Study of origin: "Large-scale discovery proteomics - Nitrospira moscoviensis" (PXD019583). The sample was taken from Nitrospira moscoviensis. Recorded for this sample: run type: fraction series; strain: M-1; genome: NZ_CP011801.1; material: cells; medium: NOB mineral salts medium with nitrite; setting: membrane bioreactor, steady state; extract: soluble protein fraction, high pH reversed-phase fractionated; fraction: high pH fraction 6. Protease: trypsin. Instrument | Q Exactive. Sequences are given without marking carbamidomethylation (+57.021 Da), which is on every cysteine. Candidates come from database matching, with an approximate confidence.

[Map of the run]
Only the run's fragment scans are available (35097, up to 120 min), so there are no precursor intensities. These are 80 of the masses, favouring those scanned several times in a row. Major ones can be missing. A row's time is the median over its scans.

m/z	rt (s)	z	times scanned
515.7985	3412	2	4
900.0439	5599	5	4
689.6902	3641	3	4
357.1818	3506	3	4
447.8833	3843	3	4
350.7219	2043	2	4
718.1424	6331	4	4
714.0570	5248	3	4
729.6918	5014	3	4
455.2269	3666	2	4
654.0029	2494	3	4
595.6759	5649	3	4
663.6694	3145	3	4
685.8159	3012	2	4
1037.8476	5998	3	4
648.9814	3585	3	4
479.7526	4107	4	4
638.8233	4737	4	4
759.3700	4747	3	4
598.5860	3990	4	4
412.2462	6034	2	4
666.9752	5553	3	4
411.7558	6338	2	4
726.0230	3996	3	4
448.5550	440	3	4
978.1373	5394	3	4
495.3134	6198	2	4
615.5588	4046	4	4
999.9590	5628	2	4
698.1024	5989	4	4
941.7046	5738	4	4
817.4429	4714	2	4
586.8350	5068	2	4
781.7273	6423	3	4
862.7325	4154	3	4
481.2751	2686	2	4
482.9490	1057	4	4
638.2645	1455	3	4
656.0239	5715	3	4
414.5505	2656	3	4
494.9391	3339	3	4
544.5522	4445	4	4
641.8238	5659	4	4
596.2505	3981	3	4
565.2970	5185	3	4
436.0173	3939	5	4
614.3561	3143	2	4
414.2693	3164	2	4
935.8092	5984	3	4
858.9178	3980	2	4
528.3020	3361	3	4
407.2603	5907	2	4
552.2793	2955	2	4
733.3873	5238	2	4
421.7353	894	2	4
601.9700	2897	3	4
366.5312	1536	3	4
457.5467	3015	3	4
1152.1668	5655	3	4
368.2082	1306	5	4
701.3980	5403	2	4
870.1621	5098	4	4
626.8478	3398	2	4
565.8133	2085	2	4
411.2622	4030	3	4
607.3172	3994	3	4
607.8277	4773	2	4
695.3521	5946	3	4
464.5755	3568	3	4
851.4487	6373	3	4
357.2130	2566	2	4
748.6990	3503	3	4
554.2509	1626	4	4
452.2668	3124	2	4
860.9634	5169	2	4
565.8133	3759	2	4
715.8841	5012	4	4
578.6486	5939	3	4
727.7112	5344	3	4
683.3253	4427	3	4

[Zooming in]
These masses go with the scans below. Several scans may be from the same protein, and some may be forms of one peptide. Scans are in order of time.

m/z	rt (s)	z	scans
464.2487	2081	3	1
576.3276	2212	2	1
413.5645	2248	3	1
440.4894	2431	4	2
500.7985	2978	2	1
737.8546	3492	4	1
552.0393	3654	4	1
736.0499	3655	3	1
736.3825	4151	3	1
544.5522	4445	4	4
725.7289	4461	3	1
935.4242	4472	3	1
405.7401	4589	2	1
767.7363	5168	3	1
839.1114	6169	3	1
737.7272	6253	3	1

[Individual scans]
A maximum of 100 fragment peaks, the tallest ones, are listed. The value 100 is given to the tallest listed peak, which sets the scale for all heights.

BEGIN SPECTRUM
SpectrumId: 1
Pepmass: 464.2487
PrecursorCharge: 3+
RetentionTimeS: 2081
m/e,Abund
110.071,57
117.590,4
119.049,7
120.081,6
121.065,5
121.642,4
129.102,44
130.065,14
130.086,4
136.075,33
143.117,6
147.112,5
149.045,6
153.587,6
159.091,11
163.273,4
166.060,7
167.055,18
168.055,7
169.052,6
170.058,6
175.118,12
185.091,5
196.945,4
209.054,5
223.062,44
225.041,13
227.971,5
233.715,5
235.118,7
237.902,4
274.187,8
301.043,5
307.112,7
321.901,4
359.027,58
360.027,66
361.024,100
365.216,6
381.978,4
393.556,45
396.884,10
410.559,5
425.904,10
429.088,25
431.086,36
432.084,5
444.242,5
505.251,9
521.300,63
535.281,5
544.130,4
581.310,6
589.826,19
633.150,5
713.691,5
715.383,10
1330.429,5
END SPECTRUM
Peak annotations: y1 +R at 175.12, y4 +CLG at 505.25, y6 +PL at 715.38, y9²⁺ +GLR at 521.30, y10²⁺ +H at 589.83, y10³⁺ at 393.56, y11³⁺ +P at 425.90, y10-NH3²⁺ at 581.31, a2 at 185.09, immonium H at 110.07
First choice: DPHGLRPLCLGR
Est. probability: 90%
From: Amidophosphoribosyltransferase (purF, A0A0K2GAX0)

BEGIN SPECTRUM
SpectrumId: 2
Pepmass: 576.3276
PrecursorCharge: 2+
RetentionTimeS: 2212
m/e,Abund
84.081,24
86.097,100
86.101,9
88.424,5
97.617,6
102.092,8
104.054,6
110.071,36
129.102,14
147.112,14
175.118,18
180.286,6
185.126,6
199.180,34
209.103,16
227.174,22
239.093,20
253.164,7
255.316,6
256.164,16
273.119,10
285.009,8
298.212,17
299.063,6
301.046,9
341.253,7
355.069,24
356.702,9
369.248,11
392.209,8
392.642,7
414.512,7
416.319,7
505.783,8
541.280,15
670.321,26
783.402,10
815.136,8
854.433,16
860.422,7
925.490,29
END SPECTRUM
Peak annotations: y1 +R at 175.12, y5 at 541.28, y6 +E at 670.32, y7 +I at 783.40, y7²⁺ at 392.21, y8 +A at 854.43, y9 +A at 925.49, b2 +IL at 227.17, b3 +A at 298.21, b4 +A at 369.25, a2 at 199.18, a4 at 341.25, internal LA at 185.13, internal AH at 209.10, internal LAA at 256.16, immonium L/I at 86.10, immonium H at 110.07
First choice: ILAAIESAAHR
Est. probability: 99%
From: Uncharacterized protein (NITMOv2_3329, A0A0K2GGG9)

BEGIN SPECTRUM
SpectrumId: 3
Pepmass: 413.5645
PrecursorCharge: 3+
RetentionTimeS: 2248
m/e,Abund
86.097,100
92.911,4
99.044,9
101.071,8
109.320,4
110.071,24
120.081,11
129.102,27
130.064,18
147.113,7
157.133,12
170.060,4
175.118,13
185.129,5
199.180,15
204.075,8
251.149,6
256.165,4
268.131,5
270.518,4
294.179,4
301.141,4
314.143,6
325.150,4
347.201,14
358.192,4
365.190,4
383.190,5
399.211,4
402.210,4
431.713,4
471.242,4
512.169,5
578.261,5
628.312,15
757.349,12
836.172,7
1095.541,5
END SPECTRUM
Peak annotations: y3 +HRS at 399.21, y6 +SAA at 628.31, y7 +E at 757.35, y9²⁺ +AI at 471.24, a2 at 199.18, internal LA-CO at 157.13, internal LA at 185.13, internal LAA at 256.17, immonium L/I at 86.10, immonium H at 110.07
First choice: ILAAIESAAHRS
Est. probability: 90%
From: Uncharacterized protein (NITMOv2_3329, A0A0K2GGG9)

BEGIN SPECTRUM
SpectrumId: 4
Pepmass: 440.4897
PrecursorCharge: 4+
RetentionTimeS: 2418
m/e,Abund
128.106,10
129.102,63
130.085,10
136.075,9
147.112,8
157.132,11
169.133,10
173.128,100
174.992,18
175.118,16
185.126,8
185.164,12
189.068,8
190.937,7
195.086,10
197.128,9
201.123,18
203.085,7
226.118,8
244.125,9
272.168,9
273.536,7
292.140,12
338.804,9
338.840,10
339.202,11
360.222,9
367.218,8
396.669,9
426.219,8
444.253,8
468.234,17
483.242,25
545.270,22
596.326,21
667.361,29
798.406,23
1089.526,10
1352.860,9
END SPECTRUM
Peak annotations: y1 +R at 175.12, y3 +HN at 426.22, y4 +G at 483.24, y5 +I at 596.33, y6 +A at 667.36, y7 +M at 798.41, y8²⁺ +H at 468.23, y10 +PG at 1089.53, y10²⁺ at 545.27, b2 +TV at 201.12, a2 at 173.13, internal AI-CO at 157.13, internal AI at 185.13, internal GH at 195.09, internal MA at 203.09, internal PGH at 292.14
First choice: TVLDKLPGHMAIGHNR
Est. probability: 99%
From: Amidophosphoribosyltransferase (purF, A0A0K2GAX0)

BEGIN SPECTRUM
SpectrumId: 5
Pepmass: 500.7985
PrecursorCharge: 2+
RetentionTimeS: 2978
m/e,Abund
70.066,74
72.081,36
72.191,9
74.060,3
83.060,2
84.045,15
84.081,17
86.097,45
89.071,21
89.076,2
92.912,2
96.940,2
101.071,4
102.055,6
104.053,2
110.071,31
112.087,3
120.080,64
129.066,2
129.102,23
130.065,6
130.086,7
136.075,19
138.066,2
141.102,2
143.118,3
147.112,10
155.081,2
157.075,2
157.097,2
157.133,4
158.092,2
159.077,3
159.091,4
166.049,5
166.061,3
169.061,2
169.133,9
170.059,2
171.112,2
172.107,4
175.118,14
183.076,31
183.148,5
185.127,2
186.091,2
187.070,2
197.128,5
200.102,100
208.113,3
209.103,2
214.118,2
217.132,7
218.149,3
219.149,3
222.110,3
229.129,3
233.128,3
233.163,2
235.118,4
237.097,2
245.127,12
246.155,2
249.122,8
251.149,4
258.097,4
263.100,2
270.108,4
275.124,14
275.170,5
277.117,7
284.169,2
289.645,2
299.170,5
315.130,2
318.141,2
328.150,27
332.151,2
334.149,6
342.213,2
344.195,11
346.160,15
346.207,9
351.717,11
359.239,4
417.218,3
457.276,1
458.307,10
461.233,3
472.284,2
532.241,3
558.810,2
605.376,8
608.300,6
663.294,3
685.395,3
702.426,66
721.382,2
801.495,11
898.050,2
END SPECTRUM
Peak annotations: y1 +R at 175.12, y2 +A at 246.16, y3 +I at 359.24, y4 +V at 458.31, y5 +F at 605.38, y6 +P at 702.43, y6²⁺ at 351.72, y7 +V at 801.50, b2 +AQ at 200.10, b3 +V at 299.17, y1-NH3 at 158.09, y2-NH3 at 229.13, y3-NH3 at 342.21, y6-NH3 at 685.40, b2-NH3 at 183.08, a2 at 172.11, internal IA-CO at 157.13, internal VP-CO at 169.13, internal IA at 185.13, internal VP at 197.13, internal PF-CO at 217.13, internal PF at 245.13, internal VPF at 344.20, internal PFVI at 457.28, immonium P at 70.07, immonium V at 72.08, immonium Q-NH3 at 84.05, immonium L/I at 86.10, immonium Q at 101.07, immonium R-NH3 at 112.09, immonium F at 120.08
First choice: AQVPFVIAR
Est. probability: 99%
From: Putative Adenosylhomocysteine nucleosidase (NITMOv2_0720, A0A0K2G857)

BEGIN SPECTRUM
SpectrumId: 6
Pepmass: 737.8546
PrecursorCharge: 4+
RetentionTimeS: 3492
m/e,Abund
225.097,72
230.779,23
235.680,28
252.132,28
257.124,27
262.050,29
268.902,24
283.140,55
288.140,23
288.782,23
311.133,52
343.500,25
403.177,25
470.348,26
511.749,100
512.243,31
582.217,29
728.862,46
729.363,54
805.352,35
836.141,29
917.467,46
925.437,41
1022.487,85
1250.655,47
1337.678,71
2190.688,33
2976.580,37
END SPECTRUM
Peak annotations: y8 at 925.44, y9 +P at 1022.49, y9²⁺ at 511.75, b3 +QGA at 257.12, b4-NH3 at 311.13, internal ANP at 283.14
First choice: QGAAFANPCFTQIHPTAIPPTEDHQAK selected as M+1
Est. probability: 40%
Runners-up: QGAAFAN[Deamidated]PCFTQIHPTAIPPTEDHQAK (confidence 15%)
From: succinate dehydrogenase (sdhA, A0A0K2GJI6), if the peptide is right

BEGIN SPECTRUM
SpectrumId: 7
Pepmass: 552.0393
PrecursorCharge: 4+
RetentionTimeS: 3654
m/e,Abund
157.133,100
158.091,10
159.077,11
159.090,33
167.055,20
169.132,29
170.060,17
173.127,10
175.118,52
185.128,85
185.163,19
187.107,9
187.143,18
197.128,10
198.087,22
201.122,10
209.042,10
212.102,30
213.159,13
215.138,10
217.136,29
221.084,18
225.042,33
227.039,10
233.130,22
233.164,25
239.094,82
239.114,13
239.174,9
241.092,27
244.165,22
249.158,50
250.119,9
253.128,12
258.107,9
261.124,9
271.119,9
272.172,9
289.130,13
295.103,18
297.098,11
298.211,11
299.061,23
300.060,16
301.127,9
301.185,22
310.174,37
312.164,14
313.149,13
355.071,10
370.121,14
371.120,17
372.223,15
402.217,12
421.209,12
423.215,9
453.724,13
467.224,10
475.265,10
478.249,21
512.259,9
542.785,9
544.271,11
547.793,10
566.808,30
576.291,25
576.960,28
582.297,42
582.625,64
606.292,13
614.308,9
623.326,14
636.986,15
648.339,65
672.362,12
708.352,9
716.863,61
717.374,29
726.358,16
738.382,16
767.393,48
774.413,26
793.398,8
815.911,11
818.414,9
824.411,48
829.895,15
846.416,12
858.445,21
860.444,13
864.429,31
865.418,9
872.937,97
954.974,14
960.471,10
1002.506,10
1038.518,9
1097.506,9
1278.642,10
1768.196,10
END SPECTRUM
Peak annotations: y1 +R at 175.12, y3 +YE at 467.22, y4 +R at 623.33, y4²⁺ at 312.16, y7²⁺ +APD at 453.72, y9²⁺ +LI at 566.81, y10²⁺ +Y at 648.34, y11²⁺ +H at 716.86, y11³⁺ at 478.25, y12²⁺ +T at 767.39, y13²⁺ +N at 824.41, y14²⁺ +P at 872.94, y14³⁺ at 582.30, b2 +IA at 185.13, b3 +I at 298.21, b6 +YPN at 672.36, y1-NH3 at 158.09, y4-NH3 at 606.29, y8-NH3 at 1002.51, y10-NH3 at 1278.64, y11-NH3²⁺ at 708.35, y13-NH3²⁺ at 815.91, y14-NH3²⁺ at 864.43, a2 at 157.13, internal PNT at 313.15, internal PNTHYL at 726.36
First choice: IAIYPNTHYLIAPDRYER
Est. probability: 99%
From: UvrABC system protein B (uvrB, A0A0K2GG86)

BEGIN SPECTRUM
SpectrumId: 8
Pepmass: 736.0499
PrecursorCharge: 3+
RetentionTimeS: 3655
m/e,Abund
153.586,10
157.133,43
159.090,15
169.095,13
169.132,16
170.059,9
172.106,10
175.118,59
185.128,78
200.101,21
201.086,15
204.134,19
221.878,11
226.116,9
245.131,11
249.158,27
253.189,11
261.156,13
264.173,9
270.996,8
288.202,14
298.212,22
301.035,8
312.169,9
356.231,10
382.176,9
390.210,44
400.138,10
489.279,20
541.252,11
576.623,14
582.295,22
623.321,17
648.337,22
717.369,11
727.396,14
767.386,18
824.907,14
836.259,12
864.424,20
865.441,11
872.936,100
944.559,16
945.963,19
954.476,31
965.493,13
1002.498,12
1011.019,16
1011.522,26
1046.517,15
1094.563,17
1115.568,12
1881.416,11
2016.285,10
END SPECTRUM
Peak annotations: y1 +R at 175.12, y4 +RYE at 623.32, y4²⁺ at 312.17, y10²⁺ at 648.34, y12²⁺ +TH at 767.39, y14²⁺ +PN at 872.94, y15²⁺ +Y at 954.48, y16²⁺ +I at 1011.02, y17²⁺ +A at 1046.52, b2 +IA at 185.13, b3 +I at 298.21, y8-NH3 at 1002.50, y9-NH3 at 1115.57, y14-NH3²⁺ at 864.42, y15-NH3²⁺ at 945.96, a2 at 157.13, internal AP at 169.10, y16²⁺+i at 1011.52
First choice: IAIYPNTHYLIAPDRYER selected as M+1
Est. probability: 90%
From: UvrABC system protein B (uvrB, A0A0K2GG86)

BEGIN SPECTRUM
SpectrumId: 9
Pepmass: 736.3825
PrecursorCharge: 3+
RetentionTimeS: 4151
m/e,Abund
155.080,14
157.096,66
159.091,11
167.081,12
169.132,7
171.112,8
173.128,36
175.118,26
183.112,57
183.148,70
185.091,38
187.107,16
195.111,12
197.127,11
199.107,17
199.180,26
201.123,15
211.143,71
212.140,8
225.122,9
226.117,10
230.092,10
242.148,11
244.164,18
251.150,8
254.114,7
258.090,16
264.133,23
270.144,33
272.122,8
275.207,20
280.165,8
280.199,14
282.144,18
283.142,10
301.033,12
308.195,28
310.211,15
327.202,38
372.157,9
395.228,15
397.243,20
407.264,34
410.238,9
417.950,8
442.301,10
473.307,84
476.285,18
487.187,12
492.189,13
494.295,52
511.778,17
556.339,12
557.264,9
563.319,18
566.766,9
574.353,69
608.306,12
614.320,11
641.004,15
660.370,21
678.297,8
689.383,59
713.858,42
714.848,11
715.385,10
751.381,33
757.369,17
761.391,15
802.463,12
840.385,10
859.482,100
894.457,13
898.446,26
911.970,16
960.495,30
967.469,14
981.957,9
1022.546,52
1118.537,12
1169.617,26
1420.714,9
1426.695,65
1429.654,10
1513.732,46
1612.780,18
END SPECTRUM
Peak annotations: y2 +KK at 275.21, y4 +PT at 473.31, y5 +T at 574.35, y6 +D at 689.38, y7 +I at 802.46, y8 +G at 859.48, y9 +Y at 1022.55, y9²⁺ at 511.78, y10 +F at 1169.62, y12 +PC at 1426.70, y12²⁺ at 713.86, y13 +S at 1513.73, y13²⁺ at 757.37, y16²⁺ +PIV at 911.97, y17²⁺ +P at 960.50, b2 +IS at 201.12, y5-H2O at 556.34, b2-H2O at 183.11, b3-H2O at 270.14, a2 at 173.13, internal SP-CO at 157.10, internal SP-H2O at 167.08, internal GI at 171.11, internal PI-CO at 183.15, internal SP at 185.09, internal VS at 187.11, internal PP at 195.11, internal TP at 199.11, internal PI at 211.14, internal SSP-H2O at 254.11, internal PC at 258.09, internal SPP-H2O at 264.13, internal SSP at 272.12, internal SPP at 282.14, internal PPI at 308.20, internal PIV at 310.21, internal PTK at 327.20, internal SPPI at 395.23, internal PIVS at 397.24, internal PPIV at 407.26, internal SPCF at 492.19, internal PPIVS at 494.30
First choice: ISSPPIVSPCFYGIDTPTKK
Est. probability: 99%
From: Amidophosphoribosyltransferase (purF, A0A0K2GAX0)

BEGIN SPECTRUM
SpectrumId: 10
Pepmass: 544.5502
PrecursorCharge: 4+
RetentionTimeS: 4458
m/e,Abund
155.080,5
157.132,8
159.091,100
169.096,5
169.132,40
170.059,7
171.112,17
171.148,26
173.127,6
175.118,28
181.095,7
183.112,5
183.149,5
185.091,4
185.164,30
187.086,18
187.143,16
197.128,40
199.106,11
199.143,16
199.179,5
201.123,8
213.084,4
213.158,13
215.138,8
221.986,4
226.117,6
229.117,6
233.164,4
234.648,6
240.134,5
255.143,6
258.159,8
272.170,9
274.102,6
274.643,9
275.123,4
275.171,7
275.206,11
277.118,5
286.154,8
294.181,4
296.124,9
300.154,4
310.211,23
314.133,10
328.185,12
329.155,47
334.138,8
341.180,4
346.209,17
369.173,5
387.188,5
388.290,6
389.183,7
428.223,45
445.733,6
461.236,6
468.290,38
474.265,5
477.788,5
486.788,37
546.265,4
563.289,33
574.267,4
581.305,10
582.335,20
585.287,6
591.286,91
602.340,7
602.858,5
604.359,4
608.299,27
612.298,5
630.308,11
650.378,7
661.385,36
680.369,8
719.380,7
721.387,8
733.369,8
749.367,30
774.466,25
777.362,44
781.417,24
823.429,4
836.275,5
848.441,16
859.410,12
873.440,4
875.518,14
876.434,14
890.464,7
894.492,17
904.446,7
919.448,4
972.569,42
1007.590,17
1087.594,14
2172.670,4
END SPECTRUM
Peak annotations: y2 +KK at 275.21, y3 +I at 388.29, y5 +SE at 604.36, y6 +G at 661.39, y7 +I at 774.47, y8 +T at 875.52, y9 +P at 972.57, y9²⁺ at 486.79, y10 +D at 1087.59, y12²⁺ +VL at 650.38, b3 +RGD at 329.16, b4 +V at 428.22, b5 +Y at 591.29, b6 +W at 777.36, b6²⁺ at 389.18, b7 +V at 876.43, y9-H2O²⁺ at 477.79, b5-NH3 at 574.27, b7-NH3 at 859.41, a5 at 563.29, a6 at 749.37, a7 at 848.44, internal GSE at 274.10, internal DPT-H2O at 296.12, internal DPT at 314.13, internal VLD at 328.19, internal IGSE at 387.19, internal PTIGSE at 585.29, immonium W at 159.09
First choice: RGDVYWVVLDPTIGSEIKK
Est. probability: 99%
From: mRNA interferase (NITMOv2_3294, A0A0K2GGD1)
Probable co-eluting peptide: TQKEGDSIIPVIITVYKDR, 4+, precursor 544.55. Ions: y1 at 175.12, y4 at 581.31, y5 at 680.37, y6 at 781.42, y8 at 1007.59

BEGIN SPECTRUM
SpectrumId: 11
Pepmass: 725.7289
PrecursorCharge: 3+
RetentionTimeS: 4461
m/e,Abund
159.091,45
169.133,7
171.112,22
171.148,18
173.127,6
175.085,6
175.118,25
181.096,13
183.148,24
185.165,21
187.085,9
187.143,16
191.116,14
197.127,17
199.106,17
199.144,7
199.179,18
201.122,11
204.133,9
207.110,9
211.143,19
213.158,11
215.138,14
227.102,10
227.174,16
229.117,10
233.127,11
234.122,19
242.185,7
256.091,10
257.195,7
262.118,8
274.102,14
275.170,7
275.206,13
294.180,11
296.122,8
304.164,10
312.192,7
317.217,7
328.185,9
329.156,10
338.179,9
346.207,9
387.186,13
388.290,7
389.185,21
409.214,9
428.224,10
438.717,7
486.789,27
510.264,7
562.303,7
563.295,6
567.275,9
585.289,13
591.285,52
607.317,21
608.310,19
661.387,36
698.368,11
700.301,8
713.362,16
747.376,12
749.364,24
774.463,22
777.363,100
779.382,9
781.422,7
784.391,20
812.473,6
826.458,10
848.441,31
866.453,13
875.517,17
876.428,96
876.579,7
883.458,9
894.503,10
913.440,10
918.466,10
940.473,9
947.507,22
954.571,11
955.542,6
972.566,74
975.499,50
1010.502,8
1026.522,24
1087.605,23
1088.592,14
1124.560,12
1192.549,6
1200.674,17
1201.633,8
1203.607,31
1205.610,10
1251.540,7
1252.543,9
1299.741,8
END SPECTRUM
The same neutral mass as scan 10, at another charge and at about the same time. The peaks in common include scan 10's y2, y3, y6, y7, y8, y9, y9²⁺ and y10.
Peak annotations: y2 +KK at 275.21, y3 +I at 388.29, y6 +GSE at 661.39, y7 +I at 774.46, y8 +T at 875.52, y9 +P at 972.57, y9²⁺ at 486.79, y10 +D at 1087.61, y11 +L at 1200.67, y12 +V at 1299.74, b3 +RGD at 329.16, b4 +V at 428.22, b5 +Y at 591.29, b6 +W at 777.36, b6²⁺ at 389.19, b7 +V at 876.43, b7²⁺ at 438.72, b8 +V at 975.50, b9 +L at 1088.59, b10 +D at 1203.61, y2-H2O at 257.20, y9-H2O at 954.57, y9-NH3 at 955.54, a6 at 749.36, a7 at 848.44, a8 at 947.51, internal IG at 171.11, internal VV-CO at 171.15, internal PT-H2O at 181.10, internal VL-CO at 185.17, internal TI-CO at 187.14, internal TI-H2O at 197.13, internal PT at 199.11, internal VV at 199.14, internal LD-CO at 201.12, internal VL at 213.16, internal TI at 215.14, internal LD at 229.12, internal IK at 242.19, internal GSE-H2O at 256.09, internal GSE at 274.10, internal PTI-H2O at 294.18, internal PTI at 312.19, internal VLD at 328.19, internal IGSE at 387.19, internal PTIGSE at 585.29, immonium W at 159.09
First choice: RGDVYWVVLDPTIGSEIKK
Est. probability: 99%
From: mRNA interferase (NITMOv2_3294, A0A0K2GGD1)

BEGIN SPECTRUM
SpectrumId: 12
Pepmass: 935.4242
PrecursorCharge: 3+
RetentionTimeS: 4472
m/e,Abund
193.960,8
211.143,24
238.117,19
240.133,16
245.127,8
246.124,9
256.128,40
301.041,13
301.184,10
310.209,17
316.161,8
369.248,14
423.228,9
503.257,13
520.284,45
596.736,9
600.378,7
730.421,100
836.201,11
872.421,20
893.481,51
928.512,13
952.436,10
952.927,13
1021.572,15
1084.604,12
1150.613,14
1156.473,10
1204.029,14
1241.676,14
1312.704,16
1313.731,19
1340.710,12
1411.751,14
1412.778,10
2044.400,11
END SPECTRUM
Peak annotations: y3 +FTR at 423.23, y4 +P at 520.28, y6 +PI at 730.42, y7 +Y at 893.48, y8 +K at 1021.57, y9 +E at 1150.61, y14²⁺ at 872.42, y15²⁺ +C at 952.44, y19²⁺ at 1204.03, b3 +AAP at 240.13, y4-NH3 at 503.26, internal PI at 211.14, internal PGT-H2O at 238.12, internal PF at 245.13, internal PGT at 256.13
First choice: AAPGTPDQYCNACFTEKYPIPFTR
Est. probability: 90%
From: Amidophosphoribosyltransferase (purF, A0A0K2GAX0)

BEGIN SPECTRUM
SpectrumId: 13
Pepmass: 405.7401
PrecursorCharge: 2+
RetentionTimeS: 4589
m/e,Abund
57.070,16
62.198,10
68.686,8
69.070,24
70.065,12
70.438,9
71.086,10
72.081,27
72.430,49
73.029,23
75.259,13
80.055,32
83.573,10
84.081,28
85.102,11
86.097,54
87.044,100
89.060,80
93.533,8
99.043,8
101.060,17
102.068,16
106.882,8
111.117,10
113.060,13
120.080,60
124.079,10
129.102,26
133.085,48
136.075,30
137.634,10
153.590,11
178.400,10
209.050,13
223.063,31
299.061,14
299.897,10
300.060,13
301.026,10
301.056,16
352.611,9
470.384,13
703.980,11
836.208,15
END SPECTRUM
Peak annotations: none made
First choice: unknown

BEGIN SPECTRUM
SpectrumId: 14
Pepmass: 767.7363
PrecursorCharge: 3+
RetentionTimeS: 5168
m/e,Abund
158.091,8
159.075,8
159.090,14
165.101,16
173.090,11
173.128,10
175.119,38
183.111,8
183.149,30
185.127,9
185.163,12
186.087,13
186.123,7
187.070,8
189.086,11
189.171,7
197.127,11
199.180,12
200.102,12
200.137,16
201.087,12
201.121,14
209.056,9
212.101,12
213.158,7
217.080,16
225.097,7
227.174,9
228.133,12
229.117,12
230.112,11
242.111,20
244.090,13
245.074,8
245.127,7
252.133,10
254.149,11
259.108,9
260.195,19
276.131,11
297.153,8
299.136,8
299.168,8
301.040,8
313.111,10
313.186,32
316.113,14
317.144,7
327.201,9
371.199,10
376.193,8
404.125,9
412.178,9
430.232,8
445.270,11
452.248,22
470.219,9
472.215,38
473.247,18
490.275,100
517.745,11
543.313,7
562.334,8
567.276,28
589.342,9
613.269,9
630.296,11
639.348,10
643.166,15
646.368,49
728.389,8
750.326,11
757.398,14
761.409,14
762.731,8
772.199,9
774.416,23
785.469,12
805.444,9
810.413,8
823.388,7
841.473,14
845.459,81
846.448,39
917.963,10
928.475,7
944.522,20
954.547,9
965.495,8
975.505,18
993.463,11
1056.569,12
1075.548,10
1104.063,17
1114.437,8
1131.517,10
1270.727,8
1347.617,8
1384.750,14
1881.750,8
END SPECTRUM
Peak annotations: y1 +R at 175.12, y4 +PFA at 490.28, y5 +V at 589.34, y6 +G at 646.37, y7 +Q at 774.42, y8 +A at 845.46, y9 +V at 944.52, b2 +LA at 185.13, b3 +Q at 313.19, b7 at 728.39, b8 +I at 841.47, b9 +I at 954.55, y1-NH3 at 158.09, y3-NH3 at 376.19, y4-NH3 at 473.25, y7-NH3 at 757.40, internal GVP at 254.15, internal STQ-H2O at 299.14, internal AQV at 299.17, internal STQ at 317.14
First choice: LAQVSTQIIDQCVAQGVPFAR
Est. probability: 99%
From: succinate dehydrogenase (sdhA, A0A0K2GJI6)

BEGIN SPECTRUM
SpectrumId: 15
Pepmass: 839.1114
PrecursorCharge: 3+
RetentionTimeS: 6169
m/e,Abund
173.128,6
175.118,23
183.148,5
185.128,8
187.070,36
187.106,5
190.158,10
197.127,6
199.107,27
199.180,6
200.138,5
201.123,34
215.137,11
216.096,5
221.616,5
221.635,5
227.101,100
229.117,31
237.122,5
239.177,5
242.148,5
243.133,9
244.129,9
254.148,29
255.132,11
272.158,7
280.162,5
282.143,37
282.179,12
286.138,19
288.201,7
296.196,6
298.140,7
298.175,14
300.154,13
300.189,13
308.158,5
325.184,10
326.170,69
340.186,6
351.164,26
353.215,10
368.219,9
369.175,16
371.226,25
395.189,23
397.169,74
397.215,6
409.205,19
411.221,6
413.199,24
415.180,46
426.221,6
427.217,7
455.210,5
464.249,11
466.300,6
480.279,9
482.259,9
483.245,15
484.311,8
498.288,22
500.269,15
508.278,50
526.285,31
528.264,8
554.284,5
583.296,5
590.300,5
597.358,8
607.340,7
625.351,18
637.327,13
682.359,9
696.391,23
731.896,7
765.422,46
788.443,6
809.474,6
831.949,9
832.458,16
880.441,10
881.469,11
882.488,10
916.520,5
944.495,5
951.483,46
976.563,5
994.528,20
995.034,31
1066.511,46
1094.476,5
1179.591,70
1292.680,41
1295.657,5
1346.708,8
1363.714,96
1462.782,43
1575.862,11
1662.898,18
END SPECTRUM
Peak annotations: y1 +R at 175.12, y2 +L at 288.20, y5 +EGY at 637.33, y6 +K at 765.42, y7 +D at 880.44, y8 +A at 951.48, y9 +D at 1066.51, y10 +L at 1179.59, y10²⁺ at 590.30, y11 +I at 1292.68, y12 +A at 1363.71, y12²⁺ at 682.36, y13 +V at 1462.78, y13²⁺ at 731.90, y14 +L at 1575.86, y14²⁺ at 788.44, y15 +S at 1662.90, y15²⁺ at 831.95, y18²⁺ +PEV at 994.53, b2 +EG at 187.07, b3 +L at 300.15, b4 +D at 415.18, b5 +L at 528.26, b3-H2O at 282.14, b4-H2O at 397.17, a3 at 272.16, a5 at 500.27, internal SL-CO at 173.13, internal AI at 185.13, internal VS at 187.11, internal PE-CO at 199.11, internal SL at 201.12, internal PE at 227.10, internal LD at 229.12, internal DK at 244.13, internal VSL-H2O at 282.18, internal GLD at 286.14, internal VSL at 300.19, internal DLP at 326.17, internal LPE at 340.19, internal SLVA at 371.23, internal PEVS at 413.20, internal DLPE at 455.21, internal PEVSL at 526.29, internal PEVSLV at 625.35, y15²⁺+i at 832.46, y18²⁺+i at 995.03
First choice: EGLDLPEVSLVAILDADKEGYLR
Est. probability: 99%
From: UvrABC system protein B (uvrB, A0A0K2GG86)

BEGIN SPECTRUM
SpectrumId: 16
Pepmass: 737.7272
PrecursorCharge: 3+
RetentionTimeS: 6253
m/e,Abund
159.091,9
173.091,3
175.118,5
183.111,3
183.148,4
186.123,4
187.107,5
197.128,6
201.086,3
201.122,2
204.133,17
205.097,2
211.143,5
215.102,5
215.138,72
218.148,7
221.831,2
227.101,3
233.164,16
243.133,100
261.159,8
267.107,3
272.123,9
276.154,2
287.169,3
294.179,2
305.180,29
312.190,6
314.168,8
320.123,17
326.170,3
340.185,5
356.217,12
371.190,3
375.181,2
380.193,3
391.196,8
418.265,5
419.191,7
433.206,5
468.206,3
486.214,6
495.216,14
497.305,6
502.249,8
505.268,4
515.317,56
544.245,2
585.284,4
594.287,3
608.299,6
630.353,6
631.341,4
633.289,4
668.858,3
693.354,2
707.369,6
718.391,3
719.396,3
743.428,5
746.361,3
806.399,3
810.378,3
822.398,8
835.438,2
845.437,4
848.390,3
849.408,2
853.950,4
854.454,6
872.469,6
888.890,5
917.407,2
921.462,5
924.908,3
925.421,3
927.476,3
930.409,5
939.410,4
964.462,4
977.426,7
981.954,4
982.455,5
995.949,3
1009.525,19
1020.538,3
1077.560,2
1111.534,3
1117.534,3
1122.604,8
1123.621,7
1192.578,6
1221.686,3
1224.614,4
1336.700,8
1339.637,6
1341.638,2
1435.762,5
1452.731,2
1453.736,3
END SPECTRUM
Peak annotations: y2 +GK at 204.13, y3 +T at 305.18, y4 +L at 418.27, y5 +P at 515.32, y7 +ID at 743.43, y8 +E at 872.47, y9 +H at 1009.53, y9²⁺ at 505.27, y10 +I at 1122.60, y11 +V at 1221.69, y12 +D at 1336.70, y12²⁺ at 668.86, y13 +V at 1435.76, y13²⁺ at 718.39, y16²⁺ +GDV at 853.95, y17²⁺ +F at 927.48, b2 +IE at 243.13, b3 +L at 356.22, y2-H2O at 186.12, y2-NH3 at 187.11, y3-H2O at 287.17, y4-NH3²⁺ at 201.12, y5-H2O at 497.31, y8-H2O at 854.45, y16-NH3²⁺ at 845.44, a2 at 215.14, internal PL-CO at 183.15, internal FG at 205.10, internal PL at 211.14, internal DV at 215.10, internal LF-CO at 233.16, internal LF at 261.16, internal HE at 267.11, internal GDV at 272.12, internal PLT-H2O at 294.18, internal PLT at 312.19, internal DVV at 314.17, internal FGD at 320.12, internal IDP at 326.17, internal GDVV at 371.19, internal IHE at 380.19, internal FGDV at 419.19, internal LFGD at 433.21, internal HEID at 495.22
First choice: IELFGDVVDVIHEIDPLTGK selected as M+2
Est. probability: 99%
From: UvrABC system protein B (uvrB, A0A0K2GG86)

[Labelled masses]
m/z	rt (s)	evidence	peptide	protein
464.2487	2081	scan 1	DPHGLRPLCLGR	purF
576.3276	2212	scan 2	ILAAIESAAHR	Uncharacterized protein (A0A0K2GGG9)
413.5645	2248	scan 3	ILAAIESAAHRS	Uncharacterized protein (A0A0K2GGG9)
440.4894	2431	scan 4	TVLDKLPGHMAIGHNR	purF
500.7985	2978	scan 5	AQVPFVIAR	Putative Adenosylhomocysteine nucleosidase (A0A0K2G857)
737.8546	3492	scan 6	QGAAFANPCFTQIHPTAIPPTEDHQAK selected as M+1 (only a guess)	sdhA, if the peptide is right
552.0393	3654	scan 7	IAIYPNTHYLIAPDRYER	uvrB
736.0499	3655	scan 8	IAIYPNTHYLIAPDRYER selected as M+1	uvrB
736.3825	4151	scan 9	ISSPPIVSPCFYGIDTPTKK	purF
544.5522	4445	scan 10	RGDVYWVVLDPTIGSEIKK	mRNA interferase (A0A0K2GGD1)
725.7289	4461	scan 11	RGDVYWVVLDPTIGSEIKK	mRNA interferase (A0A0K2GGD1)
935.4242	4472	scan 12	AAPGTPDQYCNACFTEKYPIPFTR	purF
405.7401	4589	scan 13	unassigned	-
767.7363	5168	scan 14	LAQVSTQIIDQCVAQGVPFAR	sdhA
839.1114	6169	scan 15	EGLDLPEVSLVAILDADKEGYLR	uvrB
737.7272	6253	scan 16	IELFGDVVDVIHEIDPLTGK selected as M+2	uvrB

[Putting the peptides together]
- Scans 1, 4, 9 and 12: 4 peptides of Amidophosphoribosyltransferase (purF, A0A0K2GAX0). These scans cover residues 73-88, 188-199, 389-408 and 440-463 of its 476 residues.
- Scans 2 and 3: 2 peptides of Uncharacterized protein (NITMOv2_3329, A0A0K2GGG9). These scans cover residues 76-87 of its 87 residues.
- Scans 7, 8, 15 and 16: 3 peptides of UvrABC system protein B (uvrB, A0A0K2GG86). These scans cover residues 213-232, 240-257 and 507-529 of its 665 residues.